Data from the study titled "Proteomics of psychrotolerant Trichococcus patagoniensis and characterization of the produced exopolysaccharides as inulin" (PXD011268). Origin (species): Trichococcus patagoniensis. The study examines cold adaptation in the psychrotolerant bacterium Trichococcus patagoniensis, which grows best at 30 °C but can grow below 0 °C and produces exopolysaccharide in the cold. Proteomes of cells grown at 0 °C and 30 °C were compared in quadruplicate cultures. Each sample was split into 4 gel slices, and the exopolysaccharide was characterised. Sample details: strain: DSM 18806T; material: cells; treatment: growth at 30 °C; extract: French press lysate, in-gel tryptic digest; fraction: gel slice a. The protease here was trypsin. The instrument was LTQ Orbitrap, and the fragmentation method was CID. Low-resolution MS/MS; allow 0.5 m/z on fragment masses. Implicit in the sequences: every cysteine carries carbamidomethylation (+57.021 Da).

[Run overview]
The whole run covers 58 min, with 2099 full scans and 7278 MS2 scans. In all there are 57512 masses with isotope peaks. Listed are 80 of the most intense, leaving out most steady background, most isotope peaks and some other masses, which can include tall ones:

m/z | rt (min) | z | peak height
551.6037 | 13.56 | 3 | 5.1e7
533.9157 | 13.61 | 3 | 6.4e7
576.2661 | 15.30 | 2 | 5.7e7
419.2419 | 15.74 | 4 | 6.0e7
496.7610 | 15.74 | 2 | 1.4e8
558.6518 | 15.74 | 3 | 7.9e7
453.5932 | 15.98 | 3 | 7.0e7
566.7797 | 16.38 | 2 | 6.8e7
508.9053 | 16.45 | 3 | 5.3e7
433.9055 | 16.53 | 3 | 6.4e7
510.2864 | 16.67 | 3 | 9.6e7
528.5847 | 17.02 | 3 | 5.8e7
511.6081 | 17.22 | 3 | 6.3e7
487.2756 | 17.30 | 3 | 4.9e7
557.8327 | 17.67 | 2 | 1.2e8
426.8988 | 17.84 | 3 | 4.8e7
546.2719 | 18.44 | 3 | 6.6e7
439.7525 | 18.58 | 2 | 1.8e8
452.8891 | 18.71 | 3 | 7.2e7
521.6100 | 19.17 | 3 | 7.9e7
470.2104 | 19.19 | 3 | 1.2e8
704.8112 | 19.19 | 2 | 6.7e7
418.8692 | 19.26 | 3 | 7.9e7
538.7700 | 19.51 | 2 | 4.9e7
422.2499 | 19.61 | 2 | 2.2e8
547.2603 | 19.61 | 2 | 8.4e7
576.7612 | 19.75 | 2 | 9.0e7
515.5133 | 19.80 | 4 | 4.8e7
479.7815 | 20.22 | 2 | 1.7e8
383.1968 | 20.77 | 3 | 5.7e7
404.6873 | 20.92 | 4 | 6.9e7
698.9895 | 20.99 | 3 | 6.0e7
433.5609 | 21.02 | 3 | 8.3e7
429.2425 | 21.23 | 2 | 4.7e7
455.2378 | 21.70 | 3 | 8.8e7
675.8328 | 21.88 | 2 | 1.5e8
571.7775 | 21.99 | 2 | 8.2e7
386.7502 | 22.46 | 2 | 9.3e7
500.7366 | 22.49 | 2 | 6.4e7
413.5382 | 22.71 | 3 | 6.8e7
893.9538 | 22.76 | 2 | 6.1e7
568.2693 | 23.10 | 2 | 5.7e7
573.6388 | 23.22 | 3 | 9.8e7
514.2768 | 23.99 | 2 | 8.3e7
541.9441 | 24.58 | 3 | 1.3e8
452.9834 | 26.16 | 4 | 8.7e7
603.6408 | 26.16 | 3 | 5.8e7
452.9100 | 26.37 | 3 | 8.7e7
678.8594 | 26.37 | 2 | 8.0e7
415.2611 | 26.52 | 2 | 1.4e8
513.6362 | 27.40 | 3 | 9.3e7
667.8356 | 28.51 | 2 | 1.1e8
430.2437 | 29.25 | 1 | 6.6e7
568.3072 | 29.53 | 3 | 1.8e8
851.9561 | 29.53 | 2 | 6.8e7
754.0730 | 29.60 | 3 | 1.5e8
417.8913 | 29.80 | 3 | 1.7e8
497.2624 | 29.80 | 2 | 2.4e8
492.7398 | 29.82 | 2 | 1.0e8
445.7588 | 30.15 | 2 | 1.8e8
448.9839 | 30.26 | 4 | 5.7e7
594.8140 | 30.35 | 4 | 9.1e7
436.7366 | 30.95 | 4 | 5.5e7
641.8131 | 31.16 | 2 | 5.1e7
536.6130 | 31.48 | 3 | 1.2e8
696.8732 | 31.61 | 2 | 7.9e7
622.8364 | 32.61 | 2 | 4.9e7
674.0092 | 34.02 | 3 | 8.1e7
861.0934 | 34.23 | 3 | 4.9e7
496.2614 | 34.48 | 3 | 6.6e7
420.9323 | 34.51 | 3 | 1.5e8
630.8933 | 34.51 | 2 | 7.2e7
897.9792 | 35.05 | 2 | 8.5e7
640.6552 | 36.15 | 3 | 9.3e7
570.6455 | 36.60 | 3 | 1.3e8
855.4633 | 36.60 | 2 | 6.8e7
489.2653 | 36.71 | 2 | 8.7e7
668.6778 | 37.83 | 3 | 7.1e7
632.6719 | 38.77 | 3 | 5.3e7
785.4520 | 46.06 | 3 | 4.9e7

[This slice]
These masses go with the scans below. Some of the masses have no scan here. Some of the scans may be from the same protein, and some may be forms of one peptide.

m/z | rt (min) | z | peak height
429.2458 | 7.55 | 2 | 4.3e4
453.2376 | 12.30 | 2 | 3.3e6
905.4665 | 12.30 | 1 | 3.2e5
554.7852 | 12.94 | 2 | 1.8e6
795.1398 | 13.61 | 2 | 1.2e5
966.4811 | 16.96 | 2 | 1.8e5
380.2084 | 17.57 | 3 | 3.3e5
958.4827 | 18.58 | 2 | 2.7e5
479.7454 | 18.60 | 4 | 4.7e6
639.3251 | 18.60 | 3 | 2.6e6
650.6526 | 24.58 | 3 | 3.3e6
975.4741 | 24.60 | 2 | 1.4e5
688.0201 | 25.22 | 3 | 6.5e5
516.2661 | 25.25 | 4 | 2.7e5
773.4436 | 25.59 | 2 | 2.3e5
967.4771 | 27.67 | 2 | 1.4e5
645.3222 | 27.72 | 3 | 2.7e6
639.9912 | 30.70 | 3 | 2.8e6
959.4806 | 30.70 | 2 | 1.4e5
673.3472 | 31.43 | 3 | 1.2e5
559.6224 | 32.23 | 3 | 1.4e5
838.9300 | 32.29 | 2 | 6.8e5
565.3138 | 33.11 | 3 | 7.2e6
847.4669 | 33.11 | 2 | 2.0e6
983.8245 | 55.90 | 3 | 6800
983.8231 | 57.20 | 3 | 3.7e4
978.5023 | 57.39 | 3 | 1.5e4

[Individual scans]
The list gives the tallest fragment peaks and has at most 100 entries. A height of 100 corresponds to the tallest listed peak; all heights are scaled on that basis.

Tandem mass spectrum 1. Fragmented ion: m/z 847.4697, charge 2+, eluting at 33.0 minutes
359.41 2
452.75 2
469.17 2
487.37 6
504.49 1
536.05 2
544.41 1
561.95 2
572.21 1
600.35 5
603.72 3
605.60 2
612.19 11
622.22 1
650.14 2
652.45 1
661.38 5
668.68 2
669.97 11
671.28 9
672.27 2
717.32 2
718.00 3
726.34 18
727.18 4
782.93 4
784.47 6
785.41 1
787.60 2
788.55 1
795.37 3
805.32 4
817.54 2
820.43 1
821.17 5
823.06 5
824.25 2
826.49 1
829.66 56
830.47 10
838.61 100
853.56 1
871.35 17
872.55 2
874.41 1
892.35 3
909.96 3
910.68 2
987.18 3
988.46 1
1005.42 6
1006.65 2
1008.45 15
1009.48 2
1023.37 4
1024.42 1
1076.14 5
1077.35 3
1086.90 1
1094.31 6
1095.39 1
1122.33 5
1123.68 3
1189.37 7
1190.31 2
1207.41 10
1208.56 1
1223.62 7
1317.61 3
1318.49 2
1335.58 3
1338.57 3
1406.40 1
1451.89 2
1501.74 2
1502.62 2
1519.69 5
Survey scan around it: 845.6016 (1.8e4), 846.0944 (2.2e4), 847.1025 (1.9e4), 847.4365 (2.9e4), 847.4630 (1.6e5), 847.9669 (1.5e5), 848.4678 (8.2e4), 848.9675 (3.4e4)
Assigned peaks: 487.37 is y4 | 600.35 is y5 +I | 671.28 is y6 +A | 784.47 is y7 +L | 871.35 is y8 +S | 1008.45 is y9 +H | 1122.33 is y10 +N | 1223.62 is y11 +T | 612.19 is y11^2 | 1338.57 is y12 +D | 669.97 is y12^2 | 726.34 is y13^2 +L | 782.93 is y14^2 +I | 1023.37 is b9 | 1094.31 is b10 +A | 1207.41 is b11 +I | 1335.58 is b12 +Q | 1519.69 is b14 +AL | 805.32 is b7-18 | 892.35 is b8-18 | 1005.42 is b9-18 | 1189.37 is b11-18 | 1317.61 is b12-18 | 1501.74 is b14-18 | 1502.62 is b14-17 | 838.61 is p-18^2 | 672.27 is y6 13C | 785.41 is y7 13C | 1009.48 is y9 13C | 1024.42 is b9 13C | 1095.39 is b10 13C | 1190.31 is b11-18 13C | 1208.56 is b11 13C
Best hit: EILDTNHSLAIQALR
Certainty: 99%
Protein: P-type Ca(2+) transporter (C8U37_10563, A0A2T5IMW7)

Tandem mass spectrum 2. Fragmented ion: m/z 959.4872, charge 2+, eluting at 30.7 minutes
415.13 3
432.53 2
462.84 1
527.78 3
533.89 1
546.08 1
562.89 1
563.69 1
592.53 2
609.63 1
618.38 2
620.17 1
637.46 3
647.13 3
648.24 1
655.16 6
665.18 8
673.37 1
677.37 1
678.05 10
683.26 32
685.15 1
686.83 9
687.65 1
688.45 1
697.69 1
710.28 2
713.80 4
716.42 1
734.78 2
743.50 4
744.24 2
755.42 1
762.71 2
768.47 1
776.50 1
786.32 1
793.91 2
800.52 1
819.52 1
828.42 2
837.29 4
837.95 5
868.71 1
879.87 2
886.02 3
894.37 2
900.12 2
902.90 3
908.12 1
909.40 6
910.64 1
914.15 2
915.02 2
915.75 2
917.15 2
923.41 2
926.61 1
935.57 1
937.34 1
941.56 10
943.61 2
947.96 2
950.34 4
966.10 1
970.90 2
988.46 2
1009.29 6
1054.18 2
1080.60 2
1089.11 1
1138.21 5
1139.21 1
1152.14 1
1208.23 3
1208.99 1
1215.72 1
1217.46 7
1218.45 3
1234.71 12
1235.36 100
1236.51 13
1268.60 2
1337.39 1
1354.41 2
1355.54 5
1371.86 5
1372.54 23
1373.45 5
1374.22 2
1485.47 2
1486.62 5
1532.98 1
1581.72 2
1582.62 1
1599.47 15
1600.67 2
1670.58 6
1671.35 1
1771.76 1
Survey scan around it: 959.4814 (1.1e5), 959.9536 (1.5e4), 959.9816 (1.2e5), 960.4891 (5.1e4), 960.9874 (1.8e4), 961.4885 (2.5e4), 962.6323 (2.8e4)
Assigned peaks: 710.28 is y6 | 1009.29 is y9 +GNQ | 1138.21 is y10 +E | 1235.36 is y11 +P | 618.38 is y11^2 | 1372.54 is y12 +H | 686.83 is y12^2 | 793.91 is y14^2 +TI | 837.29 is y15^2 +S | 902.90 is y16^2 +M | 683.26 is b6 | 909.40 is b8 +PE | 1208.23 is b11 +GNQ | 1486.62 is b13 +FM | 1599.47 is b14 +I | 1670.58 is b15 +A | 1217.46 is y11-18 | 665.18 is b6-18 | 655.16 is a6 | 678.05 is b12^2 or y12-18^2 | 950.34 is p-18^2 | 1139.21 is y10 13C | 1236.51 is y11 13C | 1373.45 is y12 13C | 1600.67 is b14 13C
Best hit: LMSTIHPEGNQFMIATK
Certainty: 99%
Protein: P-type Ca(2+) transporter (C8U37_10563, A0A2T5IMW7)

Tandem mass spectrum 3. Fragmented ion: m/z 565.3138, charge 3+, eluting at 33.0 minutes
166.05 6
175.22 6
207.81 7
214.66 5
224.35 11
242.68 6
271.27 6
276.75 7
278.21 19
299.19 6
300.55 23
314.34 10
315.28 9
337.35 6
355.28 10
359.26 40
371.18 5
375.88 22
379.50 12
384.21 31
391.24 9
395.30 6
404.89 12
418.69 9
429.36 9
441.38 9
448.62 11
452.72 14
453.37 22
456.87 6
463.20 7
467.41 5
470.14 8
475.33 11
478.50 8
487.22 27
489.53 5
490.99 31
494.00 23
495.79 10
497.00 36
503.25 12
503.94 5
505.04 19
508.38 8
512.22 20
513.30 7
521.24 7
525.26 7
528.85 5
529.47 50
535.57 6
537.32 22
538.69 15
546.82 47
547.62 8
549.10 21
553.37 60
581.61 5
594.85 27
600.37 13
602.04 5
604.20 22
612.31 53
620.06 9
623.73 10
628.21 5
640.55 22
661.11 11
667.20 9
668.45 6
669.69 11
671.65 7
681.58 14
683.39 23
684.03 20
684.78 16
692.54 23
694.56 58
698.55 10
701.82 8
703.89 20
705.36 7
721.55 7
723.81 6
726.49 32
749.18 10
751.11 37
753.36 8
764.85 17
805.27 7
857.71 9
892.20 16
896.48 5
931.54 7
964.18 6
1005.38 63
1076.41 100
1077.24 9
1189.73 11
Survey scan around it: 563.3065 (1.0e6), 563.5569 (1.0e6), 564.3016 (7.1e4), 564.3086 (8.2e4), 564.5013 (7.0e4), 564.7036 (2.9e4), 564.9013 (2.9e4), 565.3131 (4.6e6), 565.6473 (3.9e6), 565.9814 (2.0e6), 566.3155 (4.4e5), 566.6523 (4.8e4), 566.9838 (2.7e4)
The same neutral mass as scan 1, at another charge and at about the same time. The peaks in common include scan 1's y4, y5, y11^2 and y13^2.
Assigned peaks: 175.22 is y1 +R | 359.26 is y3 +AL | 487.22 is y4 +Q | 600.37 is y5 +I | 505.04 is y9^2 | 612.31 is y11^2 +TN | 726.49 is y13^2 +LD | 512.22 is b9^2 | 703.89 is b13^2 | 271.27 is y2-17 | 503.25 is b9-18^2
Best hit: EILDTNHSLAIQALR
Certainty: 99%
Protein: P-type Ca(2+) transporter (C8U37_10563, A0A2T5IMW7)

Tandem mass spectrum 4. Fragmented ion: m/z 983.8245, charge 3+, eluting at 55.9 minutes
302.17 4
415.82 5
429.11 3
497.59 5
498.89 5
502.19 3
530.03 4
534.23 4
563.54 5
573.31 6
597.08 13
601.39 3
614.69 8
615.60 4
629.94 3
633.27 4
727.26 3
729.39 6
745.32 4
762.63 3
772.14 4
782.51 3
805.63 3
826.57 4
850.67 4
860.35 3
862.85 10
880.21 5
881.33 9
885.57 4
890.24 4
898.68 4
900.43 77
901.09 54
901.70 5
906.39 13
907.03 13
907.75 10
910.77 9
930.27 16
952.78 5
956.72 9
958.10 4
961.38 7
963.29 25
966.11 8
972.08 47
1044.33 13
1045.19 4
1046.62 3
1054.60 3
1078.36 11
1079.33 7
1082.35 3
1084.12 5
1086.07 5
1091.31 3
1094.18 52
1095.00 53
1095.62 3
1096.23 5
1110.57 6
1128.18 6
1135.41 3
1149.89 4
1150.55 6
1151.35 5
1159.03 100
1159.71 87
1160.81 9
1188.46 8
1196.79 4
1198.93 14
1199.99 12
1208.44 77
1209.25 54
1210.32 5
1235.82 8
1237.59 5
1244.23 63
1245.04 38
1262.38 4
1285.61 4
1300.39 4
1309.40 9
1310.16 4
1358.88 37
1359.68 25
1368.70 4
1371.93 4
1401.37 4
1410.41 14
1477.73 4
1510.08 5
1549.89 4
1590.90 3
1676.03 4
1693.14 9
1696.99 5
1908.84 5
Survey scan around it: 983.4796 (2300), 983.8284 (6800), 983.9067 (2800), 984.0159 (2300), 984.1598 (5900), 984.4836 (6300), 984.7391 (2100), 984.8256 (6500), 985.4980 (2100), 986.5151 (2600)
Assigned peaks: 729.39 is y6 | 826.57 is y7 +P | 1054.60 is y9 +ID | 601.39 is y10^2 +M(+15.99) | 629.94 is y11^2 +G | 930.27 is y17^2 | 1044.33 is y19^2 +DL | 1095.00 is y20^2 +T | 1159.03 is y21^2 +E | 1208.44 is y22^2 +V | 1244.23 is y23^2 +A | 1358.88 is y25^2 +TE | 534.23 is b5 | 633.27 is b6 +V | 614.69 is y17-18^3 or y17-17^3
Best hit: MTTEAVETDLVFAGLIGM(+15.99)IDPERPEAK
Certainty: 99%
Protein: P-type Ca(2+) transporter (C8U37_10563, A0A2T5IMW7)

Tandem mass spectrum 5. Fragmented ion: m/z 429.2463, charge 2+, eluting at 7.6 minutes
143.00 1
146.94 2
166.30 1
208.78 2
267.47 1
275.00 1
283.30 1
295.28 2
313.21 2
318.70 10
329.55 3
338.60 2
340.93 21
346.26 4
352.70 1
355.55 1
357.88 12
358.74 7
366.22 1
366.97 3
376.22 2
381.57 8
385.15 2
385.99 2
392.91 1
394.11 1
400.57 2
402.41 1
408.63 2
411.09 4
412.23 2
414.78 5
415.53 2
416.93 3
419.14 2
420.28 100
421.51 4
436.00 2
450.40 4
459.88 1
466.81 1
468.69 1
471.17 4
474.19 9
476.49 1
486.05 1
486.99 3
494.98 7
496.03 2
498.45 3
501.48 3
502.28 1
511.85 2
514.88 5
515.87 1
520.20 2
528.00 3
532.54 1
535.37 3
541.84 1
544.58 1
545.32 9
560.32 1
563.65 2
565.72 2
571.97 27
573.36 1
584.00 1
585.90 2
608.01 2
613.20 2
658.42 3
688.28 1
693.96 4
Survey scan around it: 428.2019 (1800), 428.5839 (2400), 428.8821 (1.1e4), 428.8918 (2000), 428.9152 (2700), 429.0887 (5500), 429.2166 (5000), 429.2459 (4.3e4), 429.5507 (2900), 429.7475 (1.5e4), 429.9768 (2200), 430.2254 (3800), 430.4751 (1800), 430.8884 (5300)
Assigned peaks: 346.26 is y3 +AQK | 474.19 is y4 +Q | 545.32 is y5 +A | 658.42 is y6 +I | 295.28 is b3-18 | 420.28 is p-18^2
Best hit: QAIAQAQK
Certainty: 99%
Protein: P-type Ca(2+) transporter (C8U37_10563, A0A2T5IMW7)

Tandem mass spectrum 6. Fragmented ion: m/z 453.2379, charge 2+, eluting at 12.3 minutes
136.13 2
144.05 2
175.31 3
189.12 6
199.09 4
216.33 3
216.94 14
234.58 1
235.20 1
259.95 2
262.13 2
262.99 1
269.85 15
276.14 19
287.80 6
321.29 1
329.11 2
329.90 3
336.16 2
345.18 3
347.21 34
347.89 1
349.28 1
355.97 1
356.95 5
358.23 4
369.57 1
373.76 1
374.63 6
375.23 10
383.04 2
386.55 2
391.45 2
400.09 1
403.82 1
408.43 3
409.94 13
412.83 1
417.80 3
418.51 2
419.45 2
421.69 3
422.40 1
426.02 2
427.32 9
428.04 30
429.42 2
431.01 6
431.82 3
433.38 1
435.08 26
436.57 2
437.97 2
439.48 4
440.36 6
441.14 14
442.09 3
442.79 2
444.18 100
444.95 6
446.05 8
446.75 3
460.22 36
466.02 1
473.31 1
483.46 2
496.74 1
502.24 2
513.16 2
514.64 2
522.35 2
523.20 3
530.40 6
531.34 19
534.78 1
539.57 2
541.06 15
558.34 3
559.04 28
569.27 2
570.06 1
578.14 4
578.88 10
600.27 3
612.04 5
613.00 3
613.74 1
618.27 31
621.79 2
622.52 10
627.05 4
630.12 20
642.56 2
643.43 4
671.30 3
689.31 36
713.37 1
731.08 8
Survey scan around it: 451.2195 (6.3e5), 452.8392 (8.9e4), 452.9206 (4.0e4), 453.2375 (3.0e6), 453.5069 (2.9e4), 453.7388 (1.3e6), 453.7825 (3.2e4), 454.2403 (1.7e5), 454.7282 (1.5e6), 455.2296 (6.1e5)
Assigned peaks: 276.14 is y2 +TR | 347.21 is y3 +A | 460.22 is y4 +I | 531.34 is y5 +A | 618.27 is y6 +S | 689.31 is y7 +A | 216.94 is b2 +DT | 375.23 is b4 +AS | 446.05 is b5 +A | 559.04 is b6 +I | 630.12 is b7 +A | 513.16 is y5-18 | 600.27 is y6-18 | 671.30 is y7-18 | 199.09 is b2-18 | 269.85 is b3-18 | 428.04 is b5-18 | 541.06 is b6-18 | 189.12 is a2 | 444.18 is p-18^2
Best hit: DTASAIATR
Certainty: 99%
Protein: P-type Ca(2+) transporter (C8U37_10563, A0A2T5IMW7)

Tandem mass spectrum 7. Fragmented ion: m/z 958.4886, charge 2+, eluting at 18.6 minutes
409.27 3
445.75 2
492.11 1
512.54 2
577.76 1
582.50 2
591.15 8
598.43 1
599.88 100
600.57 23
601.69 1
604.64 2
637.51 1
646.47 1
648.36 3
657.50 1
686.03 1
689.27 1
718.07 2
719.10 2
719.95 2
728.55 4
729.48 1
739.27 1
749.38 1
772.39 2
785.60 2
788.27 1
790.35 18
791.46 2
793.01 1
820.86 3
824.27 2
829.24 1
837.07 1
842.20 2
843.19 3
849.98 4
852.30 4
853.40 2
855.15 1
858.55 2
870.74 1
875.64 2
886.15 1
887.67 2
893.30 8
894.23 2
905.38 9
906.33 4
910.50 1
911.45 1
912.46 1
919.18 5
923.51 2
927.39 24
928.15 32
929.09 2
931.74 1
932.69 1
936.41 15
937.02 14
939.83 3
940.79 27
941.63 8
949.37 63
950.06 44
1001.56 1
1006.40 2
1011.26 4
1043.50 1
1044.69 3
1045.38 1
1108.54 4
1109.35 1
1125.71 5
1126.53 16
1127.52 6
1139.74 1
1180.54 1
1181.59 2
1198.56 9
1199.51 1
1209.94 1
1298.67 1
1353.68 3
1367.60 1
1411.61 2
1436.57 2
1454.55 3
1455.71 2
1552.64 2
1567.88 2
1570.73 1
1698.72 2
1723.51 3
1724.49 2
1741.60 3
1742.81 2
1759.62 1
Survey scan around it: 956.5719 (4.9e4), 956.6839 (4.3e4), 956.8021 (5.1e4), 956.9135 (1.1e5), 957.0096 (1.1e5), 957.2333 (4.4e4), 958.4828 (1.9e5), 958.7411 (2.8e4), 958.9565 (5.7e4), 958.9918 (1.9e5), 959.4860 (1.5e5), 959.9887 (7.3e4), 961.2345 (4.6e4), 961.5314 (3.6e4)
Assigned peaks: 790.35 is y8 | 905.38 is y9 +D | 1198.56 is y11 +HR | 599.88 is y11^2 | 1126.53 is b10 | 820.86 is b16^2 | 1181.59 is y11-17 | 648.36 is y12-18^2 | 1353.68 is y13-17 | 1454.55 is y14-17 | 1108.54 is b10-18 | 1552.64 is b15-17 | 591.15 is y11-18^2 or y11-17^2 | 949.37 is p-18^2 | 791.46 is y8 13C | 906.33 is y9 13C | 1127.52 is b10 13C | 1199.51 is y11 13C | 1455.71 is y14-17 13C
Best hit: TVMITGDHRDTASAIATR
Certainty: 99%
Protein: P-type Ca(2+) transporter (C8U37_10563, A0A2T5IMW7)

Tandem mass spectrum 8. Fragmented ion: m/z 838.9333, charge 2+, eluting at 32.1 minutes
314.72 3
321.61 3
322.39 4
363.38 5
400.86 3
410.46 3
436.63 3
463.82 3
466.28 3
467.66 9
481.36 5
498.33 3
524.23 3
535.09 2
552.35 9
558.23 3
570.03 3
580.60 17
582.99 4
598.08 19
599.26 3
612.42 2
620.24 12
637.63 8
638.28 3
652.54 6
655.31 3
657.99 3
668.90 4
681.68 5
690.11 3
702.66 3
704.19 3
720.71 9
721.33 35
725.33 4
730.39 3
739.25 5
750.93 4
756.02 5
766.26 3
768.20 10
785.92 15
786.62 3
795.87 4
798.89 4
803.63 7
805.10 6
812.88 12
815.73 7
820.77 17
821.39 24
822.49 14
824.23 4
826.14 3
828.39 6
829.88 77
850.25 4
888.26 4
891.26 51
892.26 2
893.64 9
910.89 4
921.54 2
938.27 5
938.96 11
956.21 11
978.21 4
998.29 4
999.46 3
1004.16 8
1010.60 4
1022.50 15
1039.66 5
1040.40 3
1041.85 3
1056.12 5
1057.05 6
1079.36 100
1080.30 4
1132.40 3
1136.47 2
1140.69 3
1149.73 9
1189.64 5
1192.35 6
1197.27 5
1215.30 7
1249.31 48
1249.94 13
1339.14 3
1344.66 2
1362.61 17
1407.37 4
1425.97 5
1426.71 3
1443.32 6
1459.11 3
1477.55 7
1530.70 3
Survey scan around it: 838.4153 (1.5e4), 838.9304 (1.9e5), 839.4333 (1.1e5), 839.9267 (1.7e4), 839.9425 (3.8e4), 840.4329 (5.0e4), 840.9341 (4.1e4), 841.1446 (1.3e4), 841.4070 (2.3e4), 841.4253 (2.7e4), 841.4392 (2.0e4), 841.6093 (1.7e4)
Assigned peaks: 620.24 is y6 | 721.33 is y7 +T | 891.26 is y9 +GI | 1022.50 is y10 +M | 1079.36 is y11 +G | 1192.35 is y12 +I | 1249.31 is y13 +G | 1362.61 is y14 +I | 1477.55 is y15 +D | 598.08 is b6 | 655.31 is b7 +G | 956.21 is b10 +MGI | 1215.30 is b13 +TGT | 704.19 is y7-17 | 638.28 is b7-17 | 768.20 is b8-18 | 826.14 is b9-17 | 938.27 is b10-18 | 1040.40 is b11-17 | 829.88 is p-18^2 | 599.26 is b6 13C | 892.26 is y9 13C | 1080.30 is y11 13C
Best hit: QADIGIGMGITGTEVSK
Certainty: 99%
Protein: P-type Ca(2+) transporter (C8U37_10563, A0A2T5IMW7)

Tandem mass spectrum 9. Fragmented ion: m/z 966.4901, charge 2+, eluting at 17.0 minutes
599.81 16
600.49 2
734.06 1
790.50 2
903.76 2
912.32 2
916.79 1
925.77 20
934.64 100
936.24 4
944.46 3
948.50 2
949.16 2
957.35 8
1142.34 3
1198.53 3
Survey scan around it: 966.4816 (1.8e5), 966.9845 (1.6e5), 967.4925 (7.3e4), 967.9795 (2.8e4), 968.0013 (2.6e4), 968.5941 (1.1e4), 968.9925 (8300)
Compared with scan 7, this peptide measures about 16.00 Da heavier. Recurring here: scan 7's y8, y11 and y11^2. Moved by the same mass: scan 7's b10 to 1142.34.
Assigned peaks: 790.50 is y8 | 1198.53 is y11 +HRD | 599.81 is y11^2 | 1142.34 is b10 | 957.35 is p-18^2
Best hit: TVM(+15.99)ITGDHRDTASAIATR
Certainty: 60%
Protein: P-type Ca(2+) transporter (C8U37_10563, A0A2T5IMW7), if the peptide is right

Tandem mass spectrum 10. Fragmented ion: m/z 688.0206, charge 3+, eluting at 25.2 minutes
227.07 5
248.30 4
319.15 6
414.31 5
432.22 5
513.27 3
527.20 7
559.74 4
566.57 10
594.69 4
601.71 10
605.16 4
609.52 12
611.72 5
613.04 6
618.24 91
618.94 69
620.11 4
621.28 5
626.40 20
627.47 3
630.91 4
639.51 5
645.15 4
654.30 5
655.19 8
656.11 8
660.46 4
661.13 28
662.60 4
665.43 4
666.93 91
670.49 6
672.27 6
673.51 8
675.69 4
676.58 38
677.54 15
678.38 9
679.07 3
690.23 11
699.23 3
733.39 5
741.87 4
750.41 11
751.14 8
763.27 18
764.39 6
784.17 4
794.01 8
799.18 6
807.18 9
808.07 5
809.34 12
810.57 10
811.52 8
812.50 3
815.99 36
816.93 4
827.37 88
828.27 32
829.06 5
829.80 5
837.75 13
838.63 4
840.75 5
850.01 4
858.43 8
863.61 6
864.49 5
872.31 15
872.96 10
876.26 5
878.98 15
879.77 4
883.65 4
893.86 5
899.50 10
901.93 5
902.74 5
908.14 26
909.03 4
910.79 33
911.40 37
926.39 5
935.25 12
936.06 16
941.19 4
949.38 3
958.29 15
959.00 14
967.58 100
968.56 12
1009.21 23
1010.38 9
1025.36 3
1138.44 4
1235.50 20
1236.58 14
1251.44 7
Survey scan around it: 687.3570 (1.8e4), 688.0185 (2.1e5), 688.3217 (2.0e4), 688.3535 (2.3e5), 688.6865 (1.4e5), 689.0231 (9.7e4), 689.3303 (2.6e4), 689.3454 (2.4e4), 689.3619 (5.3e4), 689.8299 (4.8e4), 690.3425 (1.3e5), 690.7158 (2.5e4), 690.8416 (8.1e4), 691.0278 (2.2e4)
Against scan 2, this peptide measures about 144.08 Da heavier. Recurring here: scan 2's y9, y10, y11, y11^2, y14^2 and y15^2. Shifted by that mass: scan 2's b6 to 827.37 (b7 here).
Assigned peaks: 319.15 is y3 +ATK | 432.22 is y4 +I | 1009.21 is y9 | 1138.44 is y10 +E | 1235.50 is y11 +P | 618.24 is y11^2 | 794.01 is y14^2 +TIH | 837.75 is y15^2 +S | 911.40 is y16^2 +M(+15.99) | 967.58 is y17^2 +L | 690.23 is b6 | 827.37 is b7 +H | 527.20 is b9^2 +PE | 676.58 is b12^2 +GNQ | 750.41 is b13^2 +F | 815.99 is b14^2 +M | 872.31 is b15^2 +I | 908.14 is b16^2 +A | 672.27 is b6-18 | 809.34 is b7-18 | 958.29 is b17^2 or y17-18^2 | 828.27 is b7 13C | 1010.38 is y9 13C | 1236.58 is y11 13C
Best hit: KLM(+15.99)STIHPEGNQFMIATK
Certainty: 99%
Protein: P-type Ca(2+) transporter (C8U37_10563, A0A2T5IMW7)

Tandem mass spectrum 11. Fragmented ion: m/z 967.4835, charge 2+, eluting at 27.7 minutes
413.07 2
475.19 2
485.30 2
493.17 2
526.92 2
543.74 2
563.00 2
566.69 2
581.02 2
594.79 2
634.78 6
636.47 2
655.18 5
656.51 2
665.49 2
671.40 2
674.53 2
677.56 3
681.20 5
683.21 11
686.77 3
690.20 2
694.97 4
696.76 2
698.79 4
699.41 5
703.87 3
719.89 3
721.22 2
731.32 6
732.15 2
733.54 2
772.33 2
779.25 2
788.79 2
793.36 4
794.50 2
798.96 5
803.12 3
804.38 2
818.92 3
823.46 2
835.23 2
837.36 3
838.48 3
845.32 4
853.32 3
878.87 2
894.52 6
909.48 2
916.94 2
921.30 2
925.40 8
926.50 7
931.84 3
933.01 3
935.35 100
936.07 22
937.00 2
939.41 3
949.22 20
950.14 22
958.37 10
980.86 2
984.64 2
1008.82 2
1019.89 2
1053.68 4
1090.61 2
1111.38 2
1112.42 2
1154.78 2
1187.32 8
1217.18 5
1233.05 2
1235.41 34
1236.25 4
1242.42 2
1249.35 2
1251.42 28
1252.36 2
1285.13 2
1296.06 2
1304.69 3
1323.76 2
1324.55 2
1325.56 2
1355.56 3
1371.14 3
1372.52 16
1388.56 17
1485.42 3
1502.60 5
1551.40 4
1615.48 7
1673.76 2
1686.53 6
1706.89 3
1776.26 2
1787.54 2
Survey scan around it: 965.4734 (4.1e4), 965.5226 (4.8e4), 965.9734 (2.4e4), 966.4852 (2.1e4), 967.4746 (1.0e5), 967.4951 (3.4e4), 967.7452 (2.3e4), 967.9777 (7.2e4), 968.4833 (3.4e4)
Against scan 2, the neutral mass is about 15.99 Da heavier. Recurring here: scan 2's y11, y12 and y15^2. Moved by the same mass: that scan's b6 to 699.41, b8 to 925.40, b13 to 1502.60, b14 to 1615.48, b15 to 1686.53.
Assigned peaks: 563.00 is y5 | 838.48 is y7 +QF | 1235.41 is y11 | 1372.52 is y12 +H | 1673.76 is y15 +STI | 837.36 is y15^2 | 699.41 is b6 | 925.40 is b8 +PE | 1502.60 is b13 | 1615.48 is b14 +I | 1686.53 is b15 +A | 935.35 is y8-17 | 1355.56 is y12-17 | 681.20 is b6-18 | 958.37 is p-18^2 | 1236.25 is y11 13C
Best hit: LM(+15.99)STIHPEGNQFMIATK
Certainty: 95%
Protein: P-type Ca(2+) transporter (C8U37_10563, A0A2T5IMW7)

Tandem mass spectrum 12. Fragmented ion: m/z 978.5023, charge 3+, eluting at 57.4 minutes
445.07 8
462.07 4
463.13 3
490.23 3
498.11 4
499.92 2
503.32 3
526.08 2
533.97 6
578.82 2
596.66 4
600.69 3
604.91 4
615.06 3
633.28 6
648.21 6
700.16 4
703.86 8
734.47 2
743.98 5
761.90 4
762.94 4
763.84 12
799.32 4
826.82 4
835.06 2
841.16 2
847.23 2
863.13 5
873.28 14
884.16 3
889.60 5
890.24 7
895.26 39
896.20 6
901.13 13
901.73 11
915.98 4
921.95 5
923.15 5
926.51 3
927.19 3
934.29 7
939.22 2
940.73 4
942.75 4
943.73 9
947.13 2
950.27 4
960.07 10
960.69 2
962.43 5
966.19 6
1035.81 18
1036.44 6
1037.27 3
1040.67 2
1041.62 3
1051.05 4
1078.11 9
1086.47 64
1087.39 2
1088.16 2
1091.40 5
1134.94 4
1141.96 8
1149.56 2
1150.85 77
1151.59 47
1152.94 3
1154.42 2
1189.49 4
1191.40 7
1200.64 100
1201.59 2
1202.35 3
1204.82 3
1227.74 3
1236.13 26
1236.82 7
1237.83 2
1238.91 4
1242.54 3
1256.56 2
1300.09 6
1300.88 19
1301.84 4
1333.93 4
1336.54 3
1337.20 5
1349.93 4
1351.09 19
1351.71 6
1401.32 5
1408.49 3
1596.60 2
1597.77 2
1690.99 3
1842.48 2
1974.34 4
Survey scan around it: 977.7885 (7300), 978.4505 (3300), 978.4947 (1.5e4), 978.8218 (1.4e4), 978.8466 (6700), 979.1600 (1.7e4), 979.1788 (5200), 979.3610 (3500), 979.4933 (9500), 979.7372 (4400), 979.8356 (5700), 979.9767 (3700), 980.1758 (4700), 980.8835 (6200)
Compared with scan 4, the neutral mass is about 15.97 Da lighter. Recurring here: scan 4's b6. Shifted by that mass, divided by the ion's charge: scan 4's y17^2 to 921.95, y21^2 to 1150.85, y22^2 to 1200.64, y23^2 to 1236.13, y25^2 to 1351.09.
Assigned peaks: 1242.54 is y11 | 763.84 is y14^2 +GLI | 921.95 is y17^2 +VFA | 1035.81 is y19^2 +DL | 1086.47 is y20^2 +T | 1150.85 is y21^2 +E | 1200.64 is y22^2 +V | 1236.13 is y23^2 +A | 1300.88 is y24^2 +E | 1351.09 is y25^2 +T | 901.13 is y25^3 | 633.28 is b6 | 1091.40 is b10 | 1141.96 is y21-18^2 | 895.26 is y25-18^3
Best hit: MTTEAVETDLVFAGLIGMIDPERPEAK
Certainty: 99%
Protein: P-type Ca(2+) transporter (C8U37_10563, A0A2T5IMW7)

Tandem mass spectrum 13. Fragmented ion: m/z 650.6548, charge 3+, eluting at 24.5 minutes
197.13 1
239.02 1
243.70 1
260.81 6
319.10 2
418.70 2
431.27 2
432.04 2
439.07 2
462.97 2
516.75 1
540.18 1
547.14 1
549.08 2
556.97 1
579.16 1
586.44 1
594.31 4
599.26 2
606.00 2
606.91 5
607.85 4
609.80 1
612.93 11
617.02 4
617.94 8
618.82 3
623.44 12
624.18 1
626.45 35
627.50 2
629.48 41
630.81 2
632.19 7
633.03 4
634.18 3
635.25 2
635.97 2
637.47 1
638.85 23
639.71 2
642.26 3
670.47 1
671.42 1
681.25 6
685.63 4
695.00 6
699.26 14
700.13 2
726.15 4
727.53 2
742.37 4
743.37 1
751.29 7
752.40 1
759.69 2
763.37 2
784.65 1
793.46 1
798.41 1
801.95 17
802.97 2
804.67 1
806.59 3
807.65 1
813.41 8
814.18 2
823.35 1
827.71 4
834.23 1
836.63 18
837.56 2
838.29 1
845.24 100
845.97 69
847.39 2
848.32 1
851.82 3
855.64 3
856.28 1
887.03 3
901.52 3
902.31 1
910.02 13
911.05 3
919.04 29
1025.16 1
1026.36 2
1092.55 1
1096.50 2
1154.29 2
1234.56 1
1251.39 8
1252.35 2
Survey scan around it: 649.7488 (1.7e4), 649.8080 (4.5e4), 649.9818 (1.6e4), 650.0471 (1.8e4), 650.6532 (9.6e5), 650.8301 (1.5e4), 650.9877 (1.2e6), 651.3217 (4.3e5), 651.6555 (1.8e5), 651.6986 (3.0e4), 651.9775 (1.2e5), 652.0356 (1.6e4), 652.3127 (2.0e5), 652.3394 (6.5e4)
Relative to scan 11, the neutral mass is about 15.99 Da heavier. The peaks in common include scan 11's b6. Moved by the same mass, divided by the ion's charge: that scan's y11 to 1251.39, y15^2 to 845.24.
Assigned peaks: 726.15 is y6 | 1251.39 is y11 | 626.45 is y11^2 | 695.00 is y12^2 +H | 801.95 is y14^2 +TI | 845.24 is y15^2 +S | 919.04 is y16^2 +M(+15.99) | 260.81 is b2 +LM(+15.99) | 699.26 is b6 | 759.69 is b13^2 | 851.82 is b15^2 +IA | 742.37 is y13-18^2 | 910.02 is y16-18^2 | 681.25 is b6-18 | 612.93 is b11^2 or y16^3 | 836.63 is y15-18^2 or y15-17^2 | 700.13 is b6 13C | 1252.35 is y11 13C
Best hit: LM(+15.99)STIHPEGNQFM(+15.99)IATK
Certainty: 99%
Protein: P-type Ca(2+) transporter (C8U37_10563, A0A2T5IMW7)

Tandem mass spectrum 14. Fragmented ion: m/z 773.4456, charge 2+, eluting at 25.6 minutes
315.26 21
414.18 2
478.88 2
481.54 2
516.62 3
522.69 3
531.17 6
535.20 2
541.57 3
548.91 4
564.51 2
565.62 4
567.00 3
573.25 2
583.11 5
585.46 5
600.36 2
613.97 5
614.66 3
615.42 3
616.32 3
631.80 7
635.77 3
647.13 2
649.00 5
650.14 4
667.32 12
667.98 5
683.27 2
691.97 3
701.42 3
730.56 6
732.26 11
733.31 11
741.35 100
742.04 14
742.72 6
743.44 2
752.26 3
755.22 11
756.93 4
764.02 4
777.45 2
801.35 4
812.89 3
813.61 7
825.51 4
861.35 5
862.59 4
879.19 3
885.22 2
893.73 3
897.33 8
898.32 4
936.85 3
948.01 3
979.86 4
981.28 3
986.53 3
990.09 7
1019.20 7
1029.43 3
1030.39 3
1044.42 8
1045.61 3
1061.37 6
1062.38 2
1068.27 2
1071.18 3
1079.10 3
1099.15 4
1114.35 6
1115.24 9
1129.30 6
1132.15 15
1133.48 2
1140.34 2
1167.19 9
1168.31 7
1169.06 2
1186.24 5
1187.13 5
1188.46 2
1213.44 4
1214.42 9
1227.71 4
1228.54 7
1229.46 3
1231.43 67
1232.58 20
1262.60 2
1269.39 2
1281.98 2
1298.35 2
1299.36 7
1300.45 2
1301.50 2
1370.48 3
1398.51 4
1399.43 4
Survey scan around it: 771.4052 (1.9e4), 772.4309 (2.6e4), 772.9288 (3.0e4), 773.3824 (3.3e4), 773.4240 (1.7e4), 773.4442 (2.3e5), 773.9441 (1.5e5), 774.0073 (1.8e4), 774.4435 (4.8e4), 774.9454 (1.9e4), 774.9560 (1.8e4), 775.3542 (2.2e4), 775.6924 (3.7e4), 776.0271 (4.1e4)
Assigned peaks: 315.26 is y3 +PAK | 414.18 is y4 +V | 897.33 is y9 | 1262.60 is y12 +M(+15.99)AF | 667.32 is y13^2 +A | 649.00 is b6 | 1061.37 is b10 | 1132.15 is b11 +A | 1231.43 is b12 +V | 752.26 is y8-17 | 1114.35 is b11-18 | 1213.44 is b12-18 | 1214.42 is b12-17 | 1115.24 is y11 or b11-17 | 898.32 is y9 13C | 1062.38 is b10 13C | 1232.58 is b12 13C
Best hit: VLAM(+15.99)AFKNVAAVPAK
Certainty: 99%
Protein: P-type Ca(2+) transporter (C8U37_10563, A0A2T5IMW7)

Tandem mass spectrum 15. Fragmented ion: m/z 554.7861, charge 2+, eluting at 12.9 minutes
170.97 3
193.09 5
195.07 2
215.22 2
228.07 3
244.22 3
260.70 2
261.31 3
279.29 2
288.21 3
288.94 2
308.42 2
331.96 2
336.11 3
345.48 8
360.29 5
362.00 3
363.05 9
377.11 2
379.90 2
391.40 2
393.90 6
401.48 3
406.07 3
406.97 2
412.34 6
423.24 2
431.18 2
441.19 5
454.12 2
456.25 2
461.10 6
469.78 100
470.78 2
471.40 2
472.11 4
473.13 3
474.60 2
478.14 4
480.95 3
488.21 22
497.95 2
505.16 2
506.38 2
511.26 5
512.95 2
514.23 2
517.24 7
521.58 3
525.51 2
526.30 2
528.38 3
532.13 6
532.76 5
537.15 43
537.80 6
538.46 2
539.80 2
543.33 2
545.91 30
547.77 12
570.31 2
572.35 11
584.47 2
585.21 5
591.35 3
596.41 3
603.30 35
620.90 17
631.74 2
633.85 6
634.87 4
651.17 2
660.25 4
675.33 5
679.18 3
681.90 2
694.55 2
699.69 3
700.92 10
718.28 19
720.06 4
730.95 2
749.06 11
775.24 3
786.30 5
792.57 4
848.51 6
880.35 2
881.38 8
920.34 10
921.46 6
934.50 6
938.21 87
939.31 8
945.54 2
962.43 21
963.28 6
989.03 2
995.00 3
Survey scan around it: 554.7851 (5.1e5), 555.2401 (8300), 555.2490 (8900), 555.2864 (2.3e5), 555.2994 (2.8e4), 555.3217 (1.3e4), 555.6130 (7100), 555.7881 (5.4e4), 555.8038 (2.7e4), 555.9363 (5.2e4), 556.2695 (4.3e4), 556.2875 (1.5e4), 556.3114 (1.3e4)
Assigned peaks: 360.29 is y3 +VNK | 488.21 is y4 +K | 603.30 is y5 +D | 718.28 is y6 +D | 881.38 is y7 +Y | 938.21 is y8 +G | 469.78 is y8^2 | 170.97 is b2 +GI | 228.07 is b3 +G | 620.90 is b6 +YDD | 749.06 is b7 +K | 962.43 is b9 +VN | 585.21 is y5-18 | 920.34 is y8-18 | 363.05 is a4 | 545.91 is p-18^2 | 939.31 is y8 13C | 963.28 is b9 13C
Best hit: GIGYDDKVNK
Certainty: 99%
Protein: P-type Ca(2+) transporter (C8U37_10563, A0A2T5IMW7)

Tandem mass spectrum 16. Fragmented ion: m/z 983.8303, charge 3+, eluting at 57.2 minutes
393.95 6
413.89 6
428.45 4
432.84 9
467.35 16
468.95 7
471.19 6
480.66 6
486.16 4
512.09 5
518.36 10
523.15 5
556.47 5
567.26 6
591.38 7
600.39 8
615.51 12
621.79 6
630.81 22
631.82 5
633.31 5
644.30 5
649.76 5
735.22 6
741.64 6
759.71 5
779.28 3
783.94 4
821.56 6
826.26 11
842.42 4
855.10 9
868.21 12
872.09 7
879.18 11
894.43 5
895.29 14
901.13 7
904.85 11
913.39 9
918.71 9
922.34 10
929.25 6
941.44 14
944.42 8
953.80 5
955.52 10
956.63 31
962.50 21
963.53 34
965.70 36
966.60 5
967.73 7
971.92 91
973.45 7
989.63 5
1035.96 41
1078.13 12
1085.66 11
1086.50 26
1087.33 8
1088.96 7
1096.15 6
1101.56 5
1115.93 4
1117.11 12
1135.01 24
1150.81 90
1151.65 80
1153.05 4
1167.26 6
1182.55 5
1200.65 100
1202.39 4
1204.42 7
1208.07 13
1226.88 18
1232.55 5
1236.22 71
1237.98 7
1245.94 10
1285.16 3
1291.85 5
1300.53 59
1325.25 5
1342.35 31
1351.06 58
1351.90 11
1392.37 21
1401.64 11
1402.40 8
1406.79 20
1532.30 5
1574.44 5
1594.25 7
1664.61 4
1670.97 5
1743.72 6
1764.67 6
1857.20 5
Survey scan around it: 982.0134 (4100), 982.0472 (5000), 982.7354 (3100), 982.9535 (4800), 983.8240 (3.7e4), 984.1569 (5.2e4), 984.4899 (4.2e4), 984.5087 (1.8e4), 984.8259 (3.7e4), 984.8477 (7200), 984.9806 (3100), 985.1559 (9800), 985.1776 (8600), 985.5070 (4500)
Compared with scan 12, this peptide measures about 15.98 Da heavier. Recurring here: that scan's y17^2, y19^2, y20^2, y21^2, y22^2, y23^2, y24^2 and y25^2.
Assigned peaks: 600.39 is y5 | 826.26 is y7 +PE | 413.89 is y7^2 | 941.44 is y8 +D | 471.19 is y8^2 | 621.79 is y11^2 +GMI | 922.34 is y17^2 | 1035.96 is y19^2 +DL | 1086.50 is y20^2 +T | 1150.81 is y21^2 +E | 1200.65 is y22^2 +V | 1236.22 is y23^2 +A | 1300.53 is y24^2 +E | 1351.06 is y25^2 +T | 1401.64 is y26^2 +T | 879.18 is b8 | 1342.35 is y25-18^2 | 913.39 is y17-18^2 or y17-17^2
Best hit: M(+15.99)TTEAVETDLVFAGLIGMIDPERPEAK
Certainty: 99%
Protein: P-type Ca(2+) transporter (C8U37_10563, A0A2T5IMW7)

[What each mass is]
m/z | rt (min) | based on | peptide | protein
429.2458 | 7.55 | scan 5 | QAIAQAQK | P-type Ca(2+) transporter (A0A2T5IMW7)
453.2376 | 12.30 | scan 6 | DTASAIATR | P-type Ca(2+) transporter (A0A2T5IMW7)
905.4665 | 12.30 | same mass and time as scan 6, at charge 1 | DTASAIATR | P-type Ca(2+) transporter (A0A2T5IMW7)
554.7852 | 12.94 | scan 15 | GIGYDDKVNK | P-type Ca(2+) transporter (A0A2T5IMW7)
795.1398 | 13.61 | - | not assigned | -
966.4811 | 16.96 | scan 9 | TVM(+15.99)ITGDHRDTASAIATR (uncertain) | P-type Ca(2+) transporter (A0A2T5IMW7), if the peptide is right
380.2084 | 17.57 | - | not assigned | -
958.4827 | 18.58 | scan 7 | TVMITGDHRDTASAIATR | P-type Ca(2+) transporter (A0A2T5IMW7)
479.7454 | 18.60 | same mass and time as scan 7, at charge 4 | TVMITGDHRDTASAIATR | P-type Ca(2+) transporter (A0A2T5IMW7)
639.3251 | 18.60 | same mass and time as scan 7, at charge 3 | TVMITGDHRDTASAIATR | P-type Ca(2+) transporter (A0A2T5IMW7)
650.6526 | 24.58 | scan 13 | LM(+15.99)STIHPEGNQFM(+15.99)IATK | P-type Ca(2+) transporter (A0A2T5IMW7)
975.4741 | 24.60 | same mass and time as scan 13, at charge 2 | LM(+15.99)STIHPEGNQFM(+15.99)IATK | P-type Ca(2+) transporter (A0A2T5IMW7)
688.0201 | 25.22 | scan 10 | KLM(+15.99)STIHPEGNQFMIATK | P-type Ca(2+) transporter (A0A2T5IMW7)
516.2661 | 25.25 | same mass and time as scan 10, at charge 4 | KLM(+15.99)STIHPEGNQFMIATK | P-type Ca(2+) transporter (A0A2T5IMW7)
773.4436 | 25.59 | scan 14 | VLAM(+15.99)AFKNVAAVPAK | P-type Ca(2+) transporter (A0A2T5IMW7)
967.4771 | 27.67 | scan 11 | LM(+15.99)STIHPEGNQFMIATK | P-type Ca(2+) transporter (A0A2T5IMW7)
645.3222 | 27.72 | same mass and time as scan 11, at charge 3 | LM(+15.99)STIHPEGNQFMIATK | P-type Ca(2+) transporter (A0A2T5IMW7)
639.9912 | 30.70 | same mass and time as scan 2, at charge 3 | LMSTIHPEGNQFMIATK | P-type Ca(2+) transporter (A0A2T5IMW7)
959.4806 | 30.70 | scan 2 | LMSTIHPEGNQFMIATK | P-type Ca(2+) transporter (A0A2T5IMW7)
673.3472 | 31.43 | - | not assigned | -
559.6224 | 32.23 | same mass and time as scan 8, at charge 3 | QADIGIGMGITGTEVSK | P-type Ca(2+) transporter (A0A2T5IMW7)
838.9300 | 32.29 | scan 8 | QADIGIGMGITGTEVSK | P-type Ca(2+) transporter (A0A2T5IMW7)
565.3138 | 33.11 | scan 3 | EILDTNHSLAIQALR | P-type Ca(2+) transporter (A0A2T5IMW7)
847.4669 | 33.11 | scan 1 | EILDTNHSLAIQALR | P-type Ca(2+) transporter (A0A2T5IMW7)
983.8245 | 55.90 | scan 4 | MTTEAVETDLVFAGLIGM(+15.99)IDPERPEAK | P-type Ca(2+) transporter (A0A2T5IMW7)
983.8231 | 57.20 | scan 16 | M(+15.99)TTEAVETDLVFAGLIGMIDPERPEAK | P-type Ca(2+) transporter (A0A2T5IMW7)
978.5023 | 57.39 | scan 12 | MTTEAVETDLVFAGLIGMIDPERPEAK | P-type Ca(2+) transporter (A0A2T5IMW7)

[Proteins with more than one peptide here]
- Scans 1, 2, 3, 4, 5, 6, 7, 8, 10, 11, 12, 13, 14, 15 and 16: 10 peptides of P-type Ca(2+) transporter (C8U37_10563, A0A2T5IMW7). These scans cover residues 425-442, 471-535, 540-557, 631-647 and 878-887 of its 890 residues. Scan 9 may belong here too.